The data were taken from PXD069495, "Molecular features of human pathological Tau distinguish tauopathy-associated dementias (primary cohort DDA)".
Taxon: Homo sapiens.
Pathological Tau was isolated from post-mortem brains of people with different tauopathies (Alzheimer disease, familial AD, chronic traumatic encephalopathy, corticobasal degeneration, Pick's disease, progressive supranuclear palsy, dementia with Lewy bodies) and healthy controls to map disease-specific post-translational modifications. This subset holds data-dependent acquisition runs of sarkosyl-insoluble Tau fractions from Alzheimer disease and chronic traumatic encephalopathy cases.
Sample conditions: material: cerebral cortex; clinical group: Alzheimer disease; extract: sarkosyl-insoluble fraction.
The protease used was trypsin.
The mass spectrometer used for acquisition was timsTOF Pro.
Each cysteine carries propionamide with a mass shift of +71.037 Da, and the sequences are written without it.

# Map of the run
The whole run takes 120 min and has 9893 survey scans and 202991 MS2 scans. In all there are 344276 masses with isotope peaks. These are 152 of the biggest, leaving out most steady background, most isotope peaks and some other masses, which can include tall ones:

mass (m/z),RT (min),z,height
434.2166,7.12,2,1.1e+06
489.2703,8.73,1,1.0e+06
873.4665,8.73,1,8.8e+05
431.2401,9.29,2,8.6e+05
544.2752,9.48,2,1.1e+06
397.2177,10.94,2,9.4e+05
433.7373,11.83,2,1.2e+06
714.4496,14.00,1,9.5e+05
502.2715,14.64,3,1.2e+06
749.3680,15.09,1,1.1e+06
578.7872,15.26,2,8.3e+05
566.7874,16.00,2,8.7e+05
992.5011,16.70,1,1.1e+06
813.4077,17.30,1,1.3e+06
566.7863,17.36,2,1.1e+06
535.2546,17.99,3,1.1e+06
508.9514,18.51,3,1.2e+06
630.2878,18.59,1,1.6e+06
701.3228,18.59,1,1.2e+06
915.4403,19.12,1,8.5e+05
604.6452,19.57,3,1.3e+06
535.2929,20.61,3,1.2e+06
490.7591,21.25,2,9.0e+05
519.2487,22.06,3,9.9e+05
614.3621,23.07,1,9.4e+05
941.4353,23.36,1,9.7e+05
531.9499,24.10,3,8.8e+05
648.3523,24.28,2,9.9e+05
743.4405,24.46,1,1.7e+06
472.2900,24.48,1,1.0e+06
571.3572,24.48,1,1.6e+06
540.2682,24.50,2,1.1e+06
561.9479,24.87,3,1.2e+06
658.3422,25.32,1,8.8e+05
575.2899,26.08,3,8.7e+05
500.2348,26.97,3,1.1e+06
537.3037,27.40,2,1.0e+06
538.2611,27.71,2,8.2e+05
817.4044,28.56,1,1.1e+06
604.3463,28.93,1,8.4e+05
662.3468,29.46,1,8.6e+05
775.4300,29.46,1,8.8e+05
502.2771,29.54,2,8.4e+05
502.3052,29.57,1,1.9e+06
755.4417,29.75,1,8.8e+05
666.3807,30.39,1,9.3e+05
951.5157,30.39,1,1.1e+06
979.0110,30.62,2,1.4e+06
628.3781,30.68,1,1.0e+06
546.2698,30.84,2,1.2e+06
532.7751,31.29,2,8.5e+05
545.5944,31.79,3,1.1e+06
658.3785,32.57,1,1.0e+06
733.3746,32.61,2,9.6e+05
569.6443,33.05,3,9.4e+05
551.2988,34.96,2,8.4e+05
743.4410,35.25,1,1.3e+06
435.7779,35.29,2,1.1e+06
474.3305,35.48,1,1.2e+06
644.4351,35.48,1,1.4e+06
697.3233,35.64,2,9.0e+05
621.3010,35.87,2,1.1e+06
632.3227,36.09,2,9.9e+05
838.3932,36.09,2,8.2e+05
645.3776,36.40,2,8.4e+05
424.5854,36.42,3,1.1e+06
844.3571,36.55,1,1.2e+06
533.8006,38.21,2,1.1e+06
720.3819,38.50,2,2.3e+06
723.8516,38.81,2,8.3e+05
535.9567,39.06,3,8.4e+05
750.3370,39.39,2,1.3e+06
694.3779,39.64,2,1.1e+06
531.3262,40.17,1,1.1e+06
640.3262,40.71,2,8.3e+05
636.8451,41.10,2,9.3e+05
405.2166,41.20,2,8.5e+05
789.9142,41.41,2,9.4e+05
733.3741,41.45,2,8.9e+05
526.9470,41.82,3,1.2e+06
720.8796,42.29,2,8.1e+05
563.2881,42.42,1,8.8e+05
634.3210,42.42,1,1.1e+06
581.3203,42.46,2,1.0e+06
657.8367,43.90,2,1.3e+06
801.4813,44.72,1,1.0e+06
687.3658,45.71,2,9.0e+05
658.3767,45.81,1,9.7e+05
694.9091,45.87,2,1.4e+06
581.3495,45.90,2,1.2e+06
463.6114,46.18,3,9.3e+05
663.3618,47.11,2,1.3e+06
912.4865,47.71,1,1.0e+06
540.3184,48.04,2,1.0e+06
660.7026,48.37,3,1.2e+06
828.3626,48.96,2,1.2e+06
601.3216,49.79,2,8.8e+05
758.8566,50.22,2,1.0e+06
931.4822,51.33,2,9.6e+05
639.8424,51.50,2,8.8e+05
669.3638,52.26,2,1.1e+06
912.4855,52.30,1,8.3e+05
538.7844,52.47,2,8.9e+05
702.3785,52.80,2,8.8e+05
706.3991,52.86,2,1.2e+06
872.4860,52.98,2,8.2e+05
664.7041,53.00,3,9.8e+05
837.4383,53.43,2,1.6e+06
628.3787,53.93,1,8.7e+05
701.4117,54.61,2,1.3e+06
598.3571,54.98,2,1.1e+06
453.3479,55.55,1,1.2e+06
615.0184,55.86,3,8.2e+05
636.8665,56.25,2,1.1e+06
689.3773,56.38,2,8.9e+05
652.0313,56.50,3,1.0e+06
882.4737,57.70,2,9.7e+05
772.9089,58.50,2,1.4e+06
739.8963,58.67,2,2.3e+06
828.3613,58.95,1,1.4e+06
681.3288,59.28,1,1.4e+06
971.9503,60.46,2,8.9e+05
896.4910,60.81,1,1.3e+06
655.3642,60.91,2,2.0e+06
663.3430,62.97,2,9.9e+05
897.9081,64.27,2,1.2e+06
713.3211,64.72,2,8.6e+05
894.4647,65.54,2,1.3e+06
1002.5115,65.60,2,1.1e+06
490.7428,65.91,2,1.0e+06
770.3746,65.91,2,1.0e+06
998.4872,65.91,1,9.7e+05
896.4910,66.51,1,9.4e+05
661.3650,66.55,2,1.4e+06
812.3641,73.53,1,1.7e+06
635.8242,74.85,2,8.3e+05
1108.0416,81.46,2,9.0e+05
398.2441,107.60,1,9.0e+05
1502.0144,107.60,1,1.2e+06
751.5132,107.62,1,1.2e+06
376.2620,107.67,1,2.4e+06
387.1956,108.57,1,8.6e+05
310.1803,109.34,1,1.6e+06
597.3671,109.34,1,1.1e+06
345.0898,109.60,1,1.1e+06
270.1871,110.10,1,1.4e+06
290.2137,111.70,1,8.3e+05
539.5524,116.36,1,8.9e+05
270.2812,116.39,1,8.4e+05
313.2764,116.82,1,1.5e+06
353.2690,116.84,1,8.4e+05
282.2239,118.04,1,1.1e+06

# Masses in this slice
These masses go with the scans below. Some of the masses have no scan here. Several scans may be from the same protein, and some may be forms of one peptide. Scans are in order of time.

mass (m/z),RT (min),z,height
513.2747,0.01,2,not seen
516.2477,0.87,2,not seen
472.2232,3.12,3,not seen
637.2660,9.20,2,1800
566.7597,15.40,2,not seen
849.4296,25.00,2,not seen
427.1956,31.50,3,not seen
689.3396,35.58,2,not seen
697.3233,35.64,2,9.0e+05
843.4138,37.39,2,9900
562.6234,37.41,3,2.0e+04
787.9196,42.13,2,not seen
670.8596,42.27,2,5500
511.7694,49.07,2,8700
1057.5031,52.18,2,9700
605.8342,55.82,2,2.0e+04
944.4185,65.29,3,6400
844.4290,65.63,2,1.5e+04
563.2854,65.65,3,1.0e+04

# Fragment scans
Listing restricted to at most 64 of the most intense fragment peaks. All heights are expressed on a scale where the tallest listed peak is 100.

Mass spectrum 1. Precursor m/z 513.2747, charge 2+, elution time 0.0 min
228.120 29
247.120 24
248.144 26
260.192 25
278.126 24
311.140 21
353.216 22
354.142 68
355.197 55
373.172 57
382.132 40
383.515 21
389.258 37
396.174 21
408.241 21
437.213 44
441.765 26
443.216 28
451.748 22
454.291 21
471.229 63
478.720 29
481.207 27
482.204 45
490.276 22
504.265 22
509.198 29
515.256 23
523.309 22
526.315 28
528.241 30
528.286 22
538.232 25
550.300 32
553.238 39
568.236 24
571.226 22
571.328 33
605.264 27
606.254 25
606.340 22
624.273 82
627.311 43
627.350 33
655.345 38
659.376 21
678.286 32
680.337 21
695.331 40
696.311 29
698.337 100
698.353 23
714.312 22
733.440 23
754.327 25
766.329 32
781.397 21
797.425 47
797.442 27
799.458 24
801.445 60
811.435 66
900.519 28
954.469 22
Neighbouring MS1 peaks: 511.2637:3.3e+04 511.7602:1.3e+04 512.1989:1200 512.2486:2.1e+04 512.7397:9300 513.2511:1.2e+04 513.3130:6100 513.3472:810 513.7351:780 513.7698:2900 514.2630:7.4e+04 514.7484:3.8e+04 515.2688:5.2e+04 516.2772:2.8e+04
Likeliest peptide: SHEQAAAALK (confident)
From: Disks large homolog 2 (DLG2, Q15700) (or a close relative)
Peak annotations:
260.192,y2
354.142,b3
482.204,b4
504.265,prec-H2O++
553.238,b5
606.254,b6-H2O
624.273,b6
678.286,b7-NH3
801.445,y8

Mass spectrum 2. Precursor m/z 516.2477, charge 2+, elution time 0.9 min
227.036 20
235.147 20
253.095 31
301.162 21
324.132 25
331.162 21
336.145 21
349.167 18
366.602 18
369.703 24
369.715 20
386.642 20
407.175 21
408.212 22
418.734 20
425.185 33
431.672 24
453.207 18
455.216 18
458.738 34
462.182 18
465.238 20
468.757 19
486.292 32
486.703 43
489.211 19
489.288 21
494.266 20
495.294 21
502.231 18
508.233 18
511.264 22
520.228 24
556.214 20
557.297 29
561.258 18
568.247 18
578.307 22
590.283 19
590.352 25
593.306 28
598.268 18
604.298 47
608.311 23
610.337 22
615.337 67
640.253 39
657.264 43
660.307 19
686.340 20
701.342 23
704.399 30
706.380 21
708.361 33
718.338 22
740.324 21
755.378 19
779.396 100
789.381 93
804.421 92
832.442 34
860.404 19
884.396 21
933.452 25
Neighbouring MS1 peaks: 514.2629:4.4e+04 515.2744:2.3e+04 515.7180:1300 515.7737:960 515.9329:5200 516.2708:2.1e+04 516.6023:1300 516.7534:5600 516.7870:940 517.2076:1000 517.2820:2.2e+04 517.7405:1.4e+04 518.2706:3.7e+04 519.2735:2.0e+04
Likeliest peptide: DHATMTEVK (confident)
From: Serine-threonine kinase receptor-associated protein (STRAP, Q9Y3F4)
Peak annotations:
253.095,b2
324.132,b3
407.175,b4-H2O
425.185,b4
458.738,y8++
556.214,b5
590.283,y5-NH3
657.264,b6
708.361,y6
779.396,y7

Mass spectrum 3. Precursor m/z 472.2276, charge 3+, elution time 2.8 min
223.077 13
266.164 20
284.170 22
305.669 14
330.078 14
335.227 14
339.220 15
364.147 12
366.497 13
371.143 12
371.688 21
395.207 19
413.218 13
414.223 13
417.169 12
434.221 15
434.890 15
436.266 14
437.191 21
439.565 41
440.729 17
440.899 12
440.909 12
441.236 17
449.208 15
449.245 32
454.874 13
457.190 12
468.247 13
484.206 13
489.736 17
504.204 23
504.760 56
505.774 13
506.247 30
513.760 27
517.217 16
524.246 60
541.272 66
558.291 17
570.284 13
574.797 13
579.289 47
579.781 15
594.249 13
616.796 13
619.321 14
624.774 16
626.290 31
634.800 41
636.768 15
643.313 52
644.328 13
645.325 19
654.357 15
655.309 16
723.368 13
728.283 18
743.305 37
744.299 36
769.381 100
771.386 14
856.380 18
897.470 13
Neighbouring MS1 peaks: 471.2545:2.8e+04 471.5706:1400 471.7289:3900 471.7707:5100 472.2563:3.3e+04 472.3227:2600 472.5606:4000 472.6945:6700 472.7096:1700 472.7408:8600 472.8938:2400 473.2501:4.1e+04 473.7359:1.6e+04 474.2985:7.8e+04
Likeliest peptide: EQMEKDIQEHK (confident)
From: Disks large homolog 2 (DLG2, Q15700) (or a close relative)
Peak annotations:
284.170,y2
371.143,b3-H2O
395.207,y3-H2O
413.218,y3
440.729,y7-NH3++
449.245,y7++
504.760,y8-H2O++
513.760,y8++
524.246,y4-NH3
541.272,y4
570.284,y9-H2O++
579.289,y9++
634.800,y10-NH3++
643.313,y10++
654.357,y5
743.305,b6-H2O
744.299,b6-NH3
769.381,y6
856.380,b7-H2O
897.470,y7

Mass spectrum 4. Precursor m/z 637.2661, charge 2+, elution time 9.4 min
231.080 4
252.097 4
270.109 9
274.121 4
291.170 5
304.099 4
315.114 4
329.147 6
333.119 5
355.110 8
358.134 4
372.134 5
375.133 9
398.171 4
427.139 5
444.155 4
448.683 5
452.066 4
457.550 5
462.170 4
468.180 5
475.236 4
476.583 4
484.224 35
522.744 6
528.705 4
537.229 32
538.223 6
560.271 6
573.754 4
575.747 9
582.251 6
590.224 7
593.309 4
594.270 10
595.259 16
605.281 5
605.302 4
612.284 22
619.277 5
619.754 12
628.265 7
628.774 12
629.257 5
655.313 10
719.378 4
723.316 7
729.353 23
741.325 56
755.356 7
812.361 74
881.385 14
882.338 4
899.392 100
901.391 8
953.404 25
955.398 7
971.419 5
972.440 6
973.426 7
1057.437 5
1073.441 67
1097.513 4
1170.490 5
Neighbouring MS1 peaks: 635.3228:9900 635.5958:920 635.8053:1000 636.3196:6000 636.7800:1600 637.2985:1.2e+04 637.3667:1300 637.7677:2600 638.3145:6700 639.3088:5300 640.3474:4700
Likeliest peptide: AECSAEQCYK (confident)
From: NADP-dependent malic enzyme (ME1, P48163)
Peak annotations:
304.099,int(EC)
329.147,int(AEQ)
375.133,b3
398.171,y6-NH3++
444.155,b4-H2O
462.170,b4
484.224,y3
528.705,y8-NH3++
537.229,y8++
594.270,y4-H2O
595.259,y4-NH3
612.284,y4
628.265,prec-H2O++
723.316,y5-H2O
741.325,y5
812.361,y6
881.385,y7-H2O
899.392,y7
1073.441,y8

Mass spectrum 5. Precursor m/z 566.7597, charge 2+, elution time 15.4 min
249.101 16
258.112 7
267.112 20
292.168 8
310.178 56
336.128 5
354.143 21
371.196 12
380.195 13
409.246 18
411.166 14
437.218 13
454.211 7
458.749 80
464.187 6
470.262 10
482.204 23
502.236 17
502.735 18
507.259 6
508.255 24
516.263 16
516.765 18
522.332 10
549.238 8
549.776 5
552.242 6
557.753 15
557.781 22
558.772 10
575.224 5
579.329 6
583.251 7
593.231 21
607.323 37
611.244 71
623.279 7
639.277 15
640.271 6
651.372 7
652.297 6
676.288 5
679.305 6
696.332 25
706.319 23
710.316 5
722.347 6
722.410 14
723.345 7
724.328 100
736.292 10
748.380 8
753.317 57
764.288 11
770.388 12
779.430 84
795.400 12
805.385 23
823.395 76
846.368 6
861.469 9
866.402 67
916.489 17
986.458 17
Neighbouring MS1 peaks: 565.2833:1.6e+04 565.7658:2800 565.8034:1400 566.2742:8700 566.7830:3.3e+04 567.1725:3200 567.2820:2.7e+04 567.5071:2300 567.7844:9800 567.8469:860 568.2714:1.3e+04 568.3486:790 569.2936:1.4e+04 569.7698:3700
Likeliest peptide: EHLNSDFDR (confident)
From: NADP-dependent malic enzyme (ME1, P48163)
Peak annotations:
249.101,b2-H2O
267.112,b2
380.195,b3
437.218,y3
502.236,y8++
502.735,y8++ iso1
552.242,y4
557.753,prec-H2O++
639.277,y5
736.292,y6-NH3
753.317,y6
866.402,y7

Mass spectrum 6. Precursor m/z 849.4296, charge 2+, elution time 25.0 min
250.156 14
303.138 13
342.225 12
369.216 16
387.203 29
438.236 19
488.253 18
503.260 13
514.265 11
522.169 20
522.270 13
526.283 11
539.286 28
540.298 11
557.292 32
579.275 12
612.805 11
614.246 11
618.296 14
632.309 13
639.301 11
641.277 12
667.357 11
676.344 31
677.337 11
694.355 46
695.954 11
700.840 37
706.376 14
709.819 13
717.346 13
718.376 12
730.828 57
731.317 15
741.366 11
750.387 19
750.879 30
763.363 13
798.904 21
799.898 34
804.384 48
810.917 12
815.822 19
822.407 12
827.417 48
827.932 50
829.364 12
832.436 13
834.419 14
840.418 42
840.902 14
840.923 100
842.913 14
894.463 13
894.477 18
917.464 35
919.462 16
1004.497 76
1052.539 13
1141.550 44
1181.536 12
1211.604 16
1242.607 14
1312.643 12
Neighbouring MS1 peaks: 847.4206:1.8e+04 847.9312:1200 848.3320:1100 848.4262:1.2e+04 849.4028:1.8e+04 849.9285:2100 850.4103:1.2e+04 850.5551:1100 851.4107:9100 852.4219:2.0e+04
Likeliest peptide: TPVASTHSISSAATPDR (confident)
From: MAP/microtubule affinity-regulating kinase 3 (MARK3, P27448)
Peak annotations:
369.216,b4
387.203,y3
438.236,b5-H2O
488.253,y4
539.286,b6-H2O
557.292,b6
612.805,y12-H2O++
676.344,b7-H2O
694.355,b7
700.840,y14++
717.346,y7
741.366,y15-H2O++
750.387,y15++
763.363,b8-H2O
798.904,y16++
804.384,y8
840.418,prec-H2O++
840.923,prec-NH3++
894.463,b9
917.464,y9
1004.497,y10
1141.550,y11
1242.607,y12

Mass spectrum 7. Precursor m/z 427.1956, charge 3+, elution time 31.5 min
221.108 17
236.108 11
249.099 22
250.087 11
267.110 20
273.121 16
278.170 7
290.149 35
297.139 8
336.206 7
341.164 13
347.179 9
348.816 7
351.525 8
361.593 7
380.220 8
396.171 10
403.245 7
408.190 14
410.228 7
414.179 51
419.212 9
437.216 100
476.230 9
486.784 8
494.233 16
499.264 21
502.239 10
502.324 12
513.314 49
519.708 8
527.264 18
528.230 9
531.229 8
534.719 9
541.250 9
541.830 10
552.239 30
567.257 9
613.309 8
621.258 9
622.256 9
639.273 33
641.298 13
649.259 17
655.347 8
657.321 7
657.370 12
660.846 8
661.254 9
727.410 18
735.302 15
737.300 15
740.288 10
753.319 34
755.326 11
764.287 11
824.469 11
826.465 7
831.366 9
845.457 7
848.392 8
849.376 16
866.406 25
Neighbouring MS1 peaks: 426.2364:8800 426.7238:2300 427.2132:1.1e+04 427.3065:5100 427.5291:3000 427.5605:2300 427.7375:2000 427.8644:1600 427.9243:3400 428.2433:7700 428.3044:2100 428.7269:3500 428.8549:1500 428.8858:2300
Compared with scan 5, the neutral mass is about 147.06 Da heavier. Shared peaks include scan 5's y3, y4, y5, y6, y7 and y8++. Moved by the same mass: that scan's b2 to 414.179 (b3 here), b3 to 527.264 (b4 here).
Likeliest peptide: FEHLNSDFDR (confident)
From: NADP-dependent malic enzyme (ME1, P48163)
Peak annotations:
249.099,int(EH-H2O)
267.110,int(EH)
273.121,y2-NH3
290.149,y2
396.171,b3-H2O
414.179,b3
419.212,y3-H2O
437.216,y3
502.239,y8++
527.264,b4
552.239,y4
613.309,a5
621.258,y5-H2O
622.256,y5-NH3
639.273,y5
641.298,b5
735.302,y6-H2O
753.319,y6
848.392,y7-H2O
849.376,y7-NH3
866.406,y7

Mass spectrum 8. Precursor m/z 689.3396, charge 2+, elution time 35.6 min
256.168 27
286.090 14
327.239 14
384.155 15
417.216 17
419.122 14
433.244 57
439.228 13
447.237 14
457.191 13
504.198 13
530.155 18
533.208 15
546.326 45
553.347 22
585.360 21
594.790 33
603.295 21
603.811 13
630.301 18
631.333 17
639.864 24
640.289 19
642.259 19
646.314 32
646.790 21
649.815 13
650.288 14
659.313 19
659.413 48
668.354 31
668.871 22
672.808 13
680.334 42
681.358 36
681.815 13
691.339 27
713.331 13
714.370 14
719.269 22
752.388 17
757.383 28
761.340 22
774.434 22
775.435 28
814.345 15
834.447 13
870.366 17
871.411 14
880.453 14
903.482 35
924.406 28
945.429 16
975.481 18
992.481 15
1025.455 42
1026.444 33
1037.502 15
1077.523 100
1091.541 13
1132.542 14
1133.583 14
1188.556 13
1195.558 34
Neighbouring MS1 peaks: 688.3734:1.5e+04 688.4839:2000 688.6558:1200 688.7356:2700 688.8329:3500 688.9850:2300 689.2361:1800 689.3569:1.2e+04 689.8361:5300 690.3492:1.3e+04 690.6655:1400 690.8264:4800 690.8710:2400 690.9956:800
Likeliest peptide: ATQCEDLLSQAK (confident)
From: Arf-GAP with SH3 domain, ANK repeat and PH domain-containing protein 1 (ASAP1, Q9ULH1)
Peak annotations:
419.122,int(CED)
433.244,y4
457.191,b4-H2O
533.208,int(TQCE)
546.326,y5
594.790,y10-NH3++
603.295,y10++
659.413,y6
680.334,prec-H2O++
719.269,b6
774.434,y7
814.345,b7-H2O
903.482,y8
945.429,b8
1077.523,y9
1188.556,y10-NH3

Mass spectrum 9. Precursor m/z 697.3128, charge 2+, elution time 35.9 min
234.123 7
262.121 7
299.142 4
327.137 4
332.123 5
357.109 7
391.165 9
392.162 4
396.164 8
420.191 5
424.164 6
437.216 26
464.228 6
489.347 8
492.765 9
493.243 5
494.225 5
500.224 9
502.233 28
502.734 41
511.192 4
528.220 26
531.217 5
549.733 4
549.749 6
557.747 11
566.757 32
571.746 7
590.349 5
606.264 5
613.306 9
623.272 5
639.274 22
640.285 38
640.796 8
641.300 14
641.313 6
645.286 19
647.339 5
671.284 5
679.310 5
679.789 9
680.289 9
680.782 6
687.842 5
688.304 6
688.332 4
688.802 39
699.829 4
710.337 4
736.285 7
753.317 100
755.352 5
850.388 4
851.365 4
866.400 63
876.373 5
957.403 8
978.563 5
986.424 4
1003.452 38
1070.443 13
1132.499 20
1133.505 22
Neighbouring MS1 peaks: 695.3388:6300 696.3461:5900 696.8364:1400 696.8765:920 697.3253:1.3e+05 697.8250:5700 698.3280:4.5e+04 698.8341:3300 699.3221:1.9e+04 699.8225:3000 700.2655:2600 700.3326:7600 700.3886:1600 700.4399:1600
Against scan 7, the neutral mass is about 114.05 Da heavier. The peaks in common include scan 7's y3, y5, y6, y7 and y8++. Shifted by that mass: that scan's b3 to 528.220 (b4 here), b4 to 641.300 (b5 here), b5 to 755.352 (b6 here).
Likeliest peptide: NFEHLNSDFDR (confident)
From: NADP-dependent malic enzyme (ME1, P48163)
Peak annotations:
234.123,a2
262.121,b2
391.165,b3
420.191,y3-NH3
437.216,y3
500.224,a4
502.233,y8++
511.192,b4-NH3
528.220,b4
557.747,y9-H2O++
566.757,y9++
613.306,a5
639.274,y5
640.285,y10++
641.300,b5
688.304,prec-H2O++
688.802,prec-NH3++
736.285,y6-NH3
753.317,y6
755.352,b6
866.400,y7
957.403,b8
986.424,y8-NH3
1003.452,y8
1132.499,y9
1133.505,y9 iso1

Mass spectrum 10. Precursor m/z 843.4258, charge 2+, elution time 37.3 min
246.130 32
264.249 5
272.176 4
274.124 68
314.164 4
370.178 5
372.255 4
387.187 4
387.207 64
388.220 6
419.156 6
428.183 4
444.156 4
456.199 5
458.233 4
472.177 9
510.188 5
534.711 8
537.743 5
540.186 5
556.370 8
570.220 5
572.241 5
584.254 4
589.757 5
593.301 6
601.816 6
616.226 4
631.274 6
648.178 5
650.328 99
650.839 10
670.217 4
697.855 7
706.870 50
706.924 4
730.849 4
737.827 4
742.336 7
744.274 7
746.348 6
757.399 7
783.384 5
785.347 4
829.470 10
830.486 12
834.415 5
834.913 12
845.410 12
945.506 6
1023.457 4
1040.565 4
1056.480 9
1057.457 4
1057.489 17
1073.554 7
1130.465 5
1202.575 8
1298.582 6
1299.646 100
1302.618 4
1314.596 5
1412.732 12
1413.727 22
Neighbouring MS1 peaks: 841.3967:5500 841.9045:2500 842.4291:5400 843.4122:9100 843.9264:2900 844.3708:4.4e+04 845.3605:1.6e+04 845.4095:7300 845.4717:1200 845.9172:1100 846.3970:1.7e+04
Likeliest peptide: CVLPEEDSGELAKPK (confident)
From: Serine-threonine kinase receptor-associated protein (STRAP, Q9Y3F4)
Peak annotations:
246.130,a2
274.124,b2
387.187,int(SGEL)
387.207,b3
650.328,y12++
697.855,y13-H2O++
706.870,y13++
742.336,b6
829.470,y8
834.415,prec-H2O++
834.913,prec-NH3++
1073.554,y10
1130.465,b10
1299.646,y12
1314.596,b12
1412.732,y13

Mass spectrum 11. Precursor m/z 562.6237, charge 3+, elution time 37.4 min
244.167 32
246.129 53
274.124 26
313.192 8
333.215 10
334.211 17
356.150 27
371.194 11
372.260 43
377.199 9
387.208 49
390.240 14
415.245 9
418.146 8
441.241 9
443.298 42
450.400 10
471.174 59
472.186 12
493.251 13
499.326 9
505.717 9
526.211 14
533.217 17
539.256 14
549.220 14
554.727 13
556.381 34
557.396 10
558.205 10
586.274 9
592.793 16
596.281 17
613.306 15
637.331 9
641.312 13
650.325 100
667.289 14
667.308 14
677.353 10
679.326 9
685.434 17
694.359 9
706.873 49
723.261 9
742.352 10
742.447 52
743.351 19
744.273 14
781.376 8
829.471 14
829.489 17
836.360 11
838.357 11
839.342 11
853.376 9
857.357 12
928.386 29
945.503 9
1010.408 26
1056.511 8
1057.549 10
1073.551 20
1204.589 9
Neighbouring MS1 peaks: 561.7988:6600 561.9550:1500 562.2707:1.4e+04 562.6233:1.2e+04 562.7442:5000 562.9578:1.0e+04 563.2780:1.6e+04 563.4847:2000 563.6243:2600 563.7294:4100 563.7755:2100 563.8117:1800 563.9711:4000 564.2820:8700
The same neutral mass as scan 10, in a different charge state and at about the same time. Recurring here: that scan's b2, b3, b6, y8, y10, y12++ and y13++.
Likeliest peptide: CVLPEEDSGELAKPK (confident)
From: Serine-threonine kinase receptor-associated protein (STRAP, Q9Y3F4)
Peak annotations:
244.167,y2
246.129,a2
274.124,b2
334.211,y6-H2O++
371.194,int(GELA)
372.260,y3
387.208,b3
415.245,y8++
443.298,y4
471.174,int(PEED)
556.381,y5
558.205,int(PEEDS)
592.793,y11-H2O++
613.306,b5
641.312,y12-H2O++
650.325,y12++
685.434,y6
706.873,y13++
742.352,b6
742.447,y7
829.471,y8
857.357,b7
1056.511,y10-NH3
1073.551,y10

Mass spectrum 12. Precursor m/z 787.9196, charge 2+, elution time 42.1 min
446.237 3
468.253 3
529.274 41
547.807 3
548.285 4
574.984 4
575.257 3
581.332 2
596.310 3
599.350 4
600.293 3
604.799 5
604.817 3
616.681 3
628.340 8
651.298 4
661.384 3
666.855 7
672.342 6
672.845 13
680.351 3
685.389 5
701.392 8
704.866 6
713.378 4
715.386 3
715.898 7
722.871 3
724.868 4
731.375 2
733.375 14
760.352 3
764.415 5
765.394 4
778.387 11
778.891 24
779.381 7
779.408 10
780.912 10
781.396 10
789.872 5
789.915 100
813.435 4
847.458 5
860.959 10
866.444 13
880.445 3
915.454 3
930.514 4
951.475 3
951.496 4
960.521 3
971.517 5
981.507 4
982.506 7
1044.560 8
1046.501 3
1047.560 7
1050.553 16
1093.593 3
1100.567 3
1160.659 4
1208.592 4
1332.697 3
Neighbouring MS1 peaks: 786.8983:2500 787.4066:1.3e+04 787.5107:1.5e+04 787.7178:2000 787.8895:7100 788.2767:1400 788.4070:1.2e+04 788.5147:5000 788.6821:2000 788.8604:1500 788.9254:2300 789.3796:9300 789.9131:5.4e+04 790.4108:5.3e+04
Likeliest peptide: LEGDLSLADKDVTAK (fairly confident)
From: Protein AHNAK2 (AHNAK2, Q8IVF2)
Peak annotations:
661.384,y6
666.855,y13++
722.871,y14-NH3++
731.375,y14++
779.408,prec-NH3++
781.396,b8-H2O
847.458,y8
960.521,y9
1047.560,y10
1160.659,y11
1332.697,y13

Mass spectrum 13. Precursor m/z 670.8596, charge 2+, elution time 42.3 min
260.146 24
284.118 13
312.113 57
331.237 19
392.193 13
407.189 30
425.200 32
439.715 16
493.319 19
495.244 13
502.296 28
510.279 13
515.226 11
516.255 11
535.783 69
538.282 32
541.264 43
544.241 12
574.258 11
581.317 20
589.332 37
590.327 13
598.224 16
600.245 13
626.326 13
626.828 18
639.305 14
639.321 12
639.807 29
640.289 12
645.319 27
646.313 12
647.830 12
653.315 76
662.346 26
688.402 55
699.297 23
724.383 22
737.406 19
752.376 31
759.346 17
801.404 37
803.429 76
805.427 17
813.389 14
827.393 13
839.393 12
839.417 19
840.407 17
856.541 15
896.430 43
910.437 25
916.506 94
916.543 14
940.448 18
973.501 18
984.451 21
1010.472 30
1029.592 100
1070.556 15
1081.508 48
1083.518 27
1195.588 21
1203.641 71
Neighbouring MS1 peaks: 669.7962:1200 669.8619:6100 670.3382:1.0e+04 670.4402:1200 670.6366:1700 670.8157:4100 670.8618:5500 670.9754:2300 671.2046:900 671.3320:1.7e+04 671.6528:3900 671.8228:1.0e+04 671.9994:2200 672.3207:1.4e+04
Likeliest peptide: HCILDVSGNAIK (confident)
From: Disks large homolog 2 (DLG2, Q15700) (or a close relative)
Peak annotations:
284.118,a2
312.113,b2
331.237,y3
407.189,b3-H2O
425.200,b3
439.715,b8-H2O++
502.296,y5
538.282,b4
541.264,b10++
589.332,y6
653.315,b5
662.346,prec-NH3++
688.402,y7
724.383,a6
752.376,b6
803.429,y8
839.417,b7
896.430,b8
916.506,y9
1010.472,b9
1029.592,y10
1081.508,b10
1203.641,y11

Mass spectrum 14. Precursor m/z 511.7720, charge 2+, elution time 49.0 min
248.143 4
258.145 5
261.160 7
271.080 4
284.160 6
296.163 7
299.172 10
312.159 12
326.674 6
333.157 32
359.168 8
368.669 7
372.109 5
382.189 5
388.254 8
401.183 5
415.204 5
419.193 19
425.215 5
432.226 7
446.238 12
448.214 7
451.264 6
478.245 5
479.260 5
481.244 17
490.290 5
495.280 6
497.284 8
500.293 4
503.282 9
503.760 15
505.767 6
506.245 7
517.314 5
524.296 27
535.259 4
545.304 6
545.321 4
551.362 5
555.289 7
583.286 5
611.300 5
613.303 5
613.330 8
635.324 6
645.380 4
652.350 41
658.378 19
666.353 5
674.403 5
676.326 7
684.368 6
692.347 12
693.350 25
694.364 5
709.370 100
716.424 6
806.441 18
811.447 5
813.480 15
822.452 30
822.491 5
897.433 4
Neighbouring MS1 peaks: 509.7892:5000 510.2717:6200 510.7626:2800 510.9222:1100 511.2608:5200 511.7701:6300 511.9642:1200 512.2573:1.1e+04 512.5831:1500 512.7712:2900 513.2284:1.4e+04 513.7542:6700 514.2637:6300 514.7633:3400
Likeliest peptide: EALGQFVMK (confident)
From: Guanine nucleotide-binding protein subunit beta-5 (GNB5, O14775)
Peak annotations:
296.163,b3-H2O
299.172,int(LGQ)
326.674,y5++
333.157,int(GQF)
432.226,int(GQFV)
446.238,int(LGQF)
481.244,b5-H2O
506.245,int(QFVM)
524.296,y4
635.324,y5-NH3
652.350,y5
692.347,y6-NH3
709.370,y6
822.452,y7

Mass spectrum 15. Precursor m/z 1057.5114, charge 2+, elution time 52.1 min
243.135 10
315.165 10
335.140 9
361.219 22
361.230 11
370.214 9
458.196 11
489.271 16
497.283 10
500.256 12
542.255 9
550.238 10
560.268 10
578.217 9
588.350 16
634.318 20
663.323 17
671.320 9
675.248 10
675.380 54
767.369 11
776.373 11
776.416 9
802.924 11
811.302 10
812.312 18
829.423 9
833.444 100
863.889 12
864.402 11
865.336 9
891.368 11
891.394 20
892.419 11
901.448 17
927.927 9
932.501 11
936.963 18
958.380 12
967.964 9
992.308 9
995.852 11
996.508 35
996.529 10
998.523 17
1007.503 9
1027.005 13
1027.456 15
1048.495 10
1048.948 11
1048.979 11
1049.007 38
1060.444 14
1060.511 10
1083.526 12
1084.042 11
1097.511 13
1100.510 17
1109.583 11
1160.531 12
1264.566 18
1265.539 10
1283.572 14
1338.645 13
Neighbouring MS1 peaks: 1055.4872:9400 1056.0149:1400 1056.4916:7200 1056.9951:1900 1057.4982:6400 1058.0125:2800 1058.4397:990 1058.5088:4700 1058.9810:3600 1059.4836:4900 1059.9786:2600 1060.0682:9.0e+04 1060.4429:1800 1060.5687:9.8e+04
Likeliest peptide: IEAGQYNDNLYGTSVQSVR (confident)
From: Disks large homolog 2 (DLG2, Q15700)
Peak annotations:
243.135,b2
315.165,int(SVQ)
361.219,y3
489.271,y4
588.350,y5
675.380,y6
776.416,y7
833.444,y8
863.889,y15-NH3++
891.394,b8
892.419,y16-NH3++
927.927,y17-NH3++
996.508,y9
1048.495,prec-H2O++
1049.007,prec-NH3++
1100.510,b10-H2O
1109.583,y10
1264.566,b11-NH3
1338.645,y12

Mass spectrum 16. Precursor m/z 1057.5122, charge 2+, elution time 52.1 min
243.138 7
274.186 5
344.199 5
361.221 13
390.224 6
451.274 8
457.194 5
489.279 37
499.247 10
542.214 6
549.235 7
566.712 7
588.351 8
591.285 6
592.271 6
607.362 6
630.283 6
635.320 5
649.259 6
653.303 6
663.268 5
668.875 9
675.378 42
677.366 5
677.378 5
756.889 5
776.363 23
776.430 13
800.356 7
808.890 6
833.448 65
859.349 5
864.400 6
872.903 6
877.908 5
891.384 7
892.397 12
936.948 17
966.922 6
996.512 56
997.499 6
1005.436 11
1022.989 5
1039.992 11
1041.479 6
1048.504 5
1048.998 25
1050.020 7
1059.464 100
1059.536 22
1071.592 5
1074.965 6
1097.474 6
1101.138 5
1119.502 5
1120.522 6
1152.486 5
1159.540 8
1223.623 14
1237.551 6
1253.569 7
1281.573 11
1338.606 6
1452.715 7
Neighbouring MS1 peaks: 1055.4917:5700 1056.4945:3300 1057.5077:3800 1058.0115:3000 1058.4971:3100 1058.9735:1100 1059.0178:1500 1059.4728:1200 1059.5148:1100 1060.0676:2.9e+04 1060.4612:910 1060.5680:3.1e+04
The same precursor as scan 15 and at about the same time. The peaks in common include that scan's b8, y3, y4, y5, y6, y7, y8 and y9.
Likeliest peptide: IEAGQYNDNLYGTSVQSVR (confident)
From: Disks large homolog 2 (DLG2, Q15700)
Peak annotations:
243.138,b2
274.186,y2
344.199,y3-NH3
361.221,y3
489.279,y4
499.247,b5
588.351,y5
675.378,y6
776.363,b7
776.430,y7
833.448,y8
891.384,b8
996.512,y9
1005.436,b9
1048.504,prec-H2O++
1048.998,prec-NH3++
1223.623,y11
1281.573,b11
1338.606,b12
1452.715,y13

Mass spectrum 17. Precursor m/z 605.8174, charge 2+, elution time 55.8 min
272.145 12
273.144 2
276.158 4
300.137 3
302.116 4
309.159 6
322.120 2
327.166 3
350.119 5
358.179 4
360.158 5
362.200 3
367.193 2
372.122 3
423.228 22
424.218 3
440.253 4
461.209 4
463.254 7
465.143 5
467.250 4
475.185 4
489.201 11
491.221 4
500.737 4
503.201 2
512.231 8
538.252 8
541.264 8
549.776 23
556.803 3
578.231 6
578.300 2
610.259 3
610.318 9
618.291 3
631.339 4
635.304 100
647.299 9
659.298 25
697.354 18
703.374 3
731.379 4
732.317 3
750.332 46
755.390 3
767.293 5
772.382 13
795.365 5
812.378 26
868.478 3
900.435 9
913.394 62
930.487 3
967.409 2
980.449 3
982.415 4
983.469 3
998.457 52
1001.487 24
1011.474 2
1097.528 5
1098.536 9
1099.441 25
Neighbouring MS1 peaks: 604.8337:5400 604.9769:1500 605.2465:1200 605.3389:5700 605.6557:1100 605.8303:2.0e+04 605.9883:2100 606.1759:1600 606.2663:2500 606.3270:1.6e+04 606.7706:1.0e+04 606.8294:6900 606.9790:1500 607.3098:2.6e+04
Likeliest peptide: IVWDSFTTNK (confident)
From: Guanine nucleotide-binding protein subunit beta-5 (GNB5, O14775)
Peak annotations:
362.200,y3
463.254,y4
491.221,y8-NH3++
610.318,y5
697.354,y6
795.365,y7-NH3
812.378,y7
980.449,y8-H2O
998.457,y8
1097.528,y9

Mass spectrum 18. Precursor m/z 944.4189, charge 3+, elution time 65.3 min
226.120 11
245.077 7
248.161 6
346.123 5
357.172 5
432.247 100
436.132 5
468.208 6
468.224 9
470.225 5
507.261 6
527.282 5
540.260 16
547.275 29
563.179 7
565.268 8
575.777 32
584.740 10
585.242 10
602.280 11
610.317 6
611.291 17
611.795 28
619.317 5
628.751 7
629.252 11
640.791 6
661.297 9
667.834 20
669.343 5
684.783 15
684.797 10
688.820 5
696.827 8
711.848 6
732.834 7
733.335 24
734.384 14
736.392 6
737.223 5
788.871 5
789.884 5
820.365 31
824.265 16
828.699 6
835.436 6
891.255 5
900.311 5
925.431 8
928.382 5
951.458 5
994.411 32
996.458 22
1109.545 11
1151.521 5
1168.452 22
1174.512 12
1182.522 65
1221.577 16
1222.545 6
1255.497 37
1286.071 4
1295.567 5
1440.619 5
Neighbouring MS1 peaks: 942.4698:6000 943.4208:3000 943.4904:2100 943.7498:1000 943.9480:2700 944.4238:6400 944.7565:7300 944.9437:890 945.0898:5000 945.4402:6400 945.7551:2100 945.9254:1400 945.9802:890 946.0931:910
Likeliest peptide: (+42.01)-AEPQPPSGGLTDEAALSCCSDADPSTK (fairly confident)
From: Lactoylglutathione lyase (GLO1, Q04760)
Peak annotations:
226.120,int(PQ)
245.077,int(DE)
248.161,y2
346.123,int(TDE)
432.247,y4
436.132,int(SCC)
468.208,b4
507.261,int(PQPPS)
547.275,y5
565.268,b5
584.740,y10++
585.242,y10++ iso1
684.797,y12++
733.335,y7
820.365,y8
928.382,y17++
994.411,y9
1168.452,y10
1182.522,y23++
1255.497,y11
1286.071,y25-H2O++

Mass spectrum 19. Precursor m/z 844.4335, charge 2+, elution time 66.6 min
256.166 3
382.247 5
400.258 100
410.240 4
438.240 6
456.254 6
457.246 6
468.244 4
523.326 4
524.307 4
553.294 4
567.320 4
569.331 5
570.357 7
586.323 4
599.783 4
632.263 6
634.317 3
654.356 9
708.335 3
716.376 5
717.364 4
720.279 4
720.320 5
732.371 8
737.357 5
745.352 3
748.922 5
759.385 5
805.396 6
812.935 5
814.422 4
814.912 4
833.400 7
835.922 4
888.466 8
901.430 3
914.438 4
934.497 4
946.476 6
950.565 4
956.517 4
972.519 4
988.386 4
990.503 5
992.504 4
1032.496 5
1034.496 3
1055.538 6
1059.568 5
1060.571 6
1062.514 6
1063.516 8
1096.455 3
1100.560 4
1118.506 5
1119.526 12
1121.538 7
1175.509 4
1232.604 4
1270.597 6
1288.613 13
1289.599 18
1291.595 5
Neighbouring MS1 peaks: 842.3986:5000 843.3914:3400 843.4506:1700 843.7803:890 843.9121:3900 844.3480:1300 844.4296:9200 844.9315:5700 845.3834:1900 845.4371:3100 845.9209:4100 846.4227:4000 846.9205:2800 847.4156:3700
Likeliest peptide: LGLGDLGCNGM(+15.99)GIPVGK (confident)
From: NADP-dependent malic enzyme (ME1, P48163)
Peak annotations:
382.247,y4-H2O
400.258,y4
438.240,b5-H2O
456.254,b5
569.331,b6
570.357,y6
759.385,y15++
835.922,prec-NH3++
888.466,y9
914.438,b9
1055.538,y11-CH4SO
1062.514,y10
1118.506,b11
1119.526,y11
1175.509,b12
1232.604,y12
1270.597,b13-H2O
1288.613,b13

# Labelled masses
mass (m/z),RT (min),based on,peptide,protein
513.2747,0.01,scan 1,SHEQAAAALK,DLG2 (or a close relative)
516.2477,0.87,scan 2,DHATMTEVK,STRAP
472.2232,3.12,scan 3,EQMEKDIQEHK,DLG2 (or a close relative)
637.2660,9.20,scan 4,AECSAEQCYK,ME1
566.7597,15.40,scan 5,EHLNSDFDR,ME1
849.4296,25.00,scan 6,TPVASTHSISSAATPDR,MARK3
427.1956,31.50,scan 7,FEHLNSDFDR,ME1
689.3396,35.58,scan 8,ATQCEDLLSQAK,ASAP1
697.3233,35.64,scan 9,NFEHLNSDFDR,ME1
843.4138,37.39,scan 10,CVLPEEDSGELAKPK,STRAP
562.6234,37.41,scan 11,CVLPEEDSGELAKPK,STRAP
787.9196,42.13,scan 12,LEGDLSLADKDVTAK,AHNAK2
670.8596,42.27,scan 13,HCILDVSGNAIK,DLG2 (or a close relative)
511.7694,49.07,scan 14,EALGQFVMK,GNB5
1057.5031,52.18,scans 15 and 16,IEAGQYNDNLYGTSVQSVR,DLG2
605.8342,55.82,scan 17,IVWDSFTTNK,GNB5
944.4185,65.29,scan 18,(+42.01)-AEPQPPSGGLTDEAALSCCSDADPSTK,GLO1
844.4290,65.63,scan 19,LGLGDLGCNGM(+15.99)GIPVGK,ME1
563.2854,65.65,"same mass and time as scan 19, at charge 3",LGLGDLGCNGM(+15.99)GIPVGK,ME1

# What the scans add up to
- Scans 1, 3, 13, 15 and 16: 4 peptides of Disks large homolog 2 (DLG2, Q15700). These scans cover residues 479-488, 733-743, 745-763 and 771-782 of its 870 residues. 3 of the peptides could also come from a close relative.
- Scans 2, 10 and 11: 2 peptides of Serine-threonine kinase receptor-associated protein (STRAP, Q9Y3F4). These scans cover residues 170-178 and 305-319 of its 350 residues.
- Scans 4, 5, 7, 9 and 19: 5 peptides of NADP-dependent malic enzyme (ME1, P48163). These scans cover residues 61-71, 157-173 and 413-422 of its 572 residues.
- Scans 14 and 17: 2 peptides of Guanine nucleotide-binding protein subunit beta-5 (GNB5, O14775). These scans cover residues 88-96 and 130-139 of its 395 residues.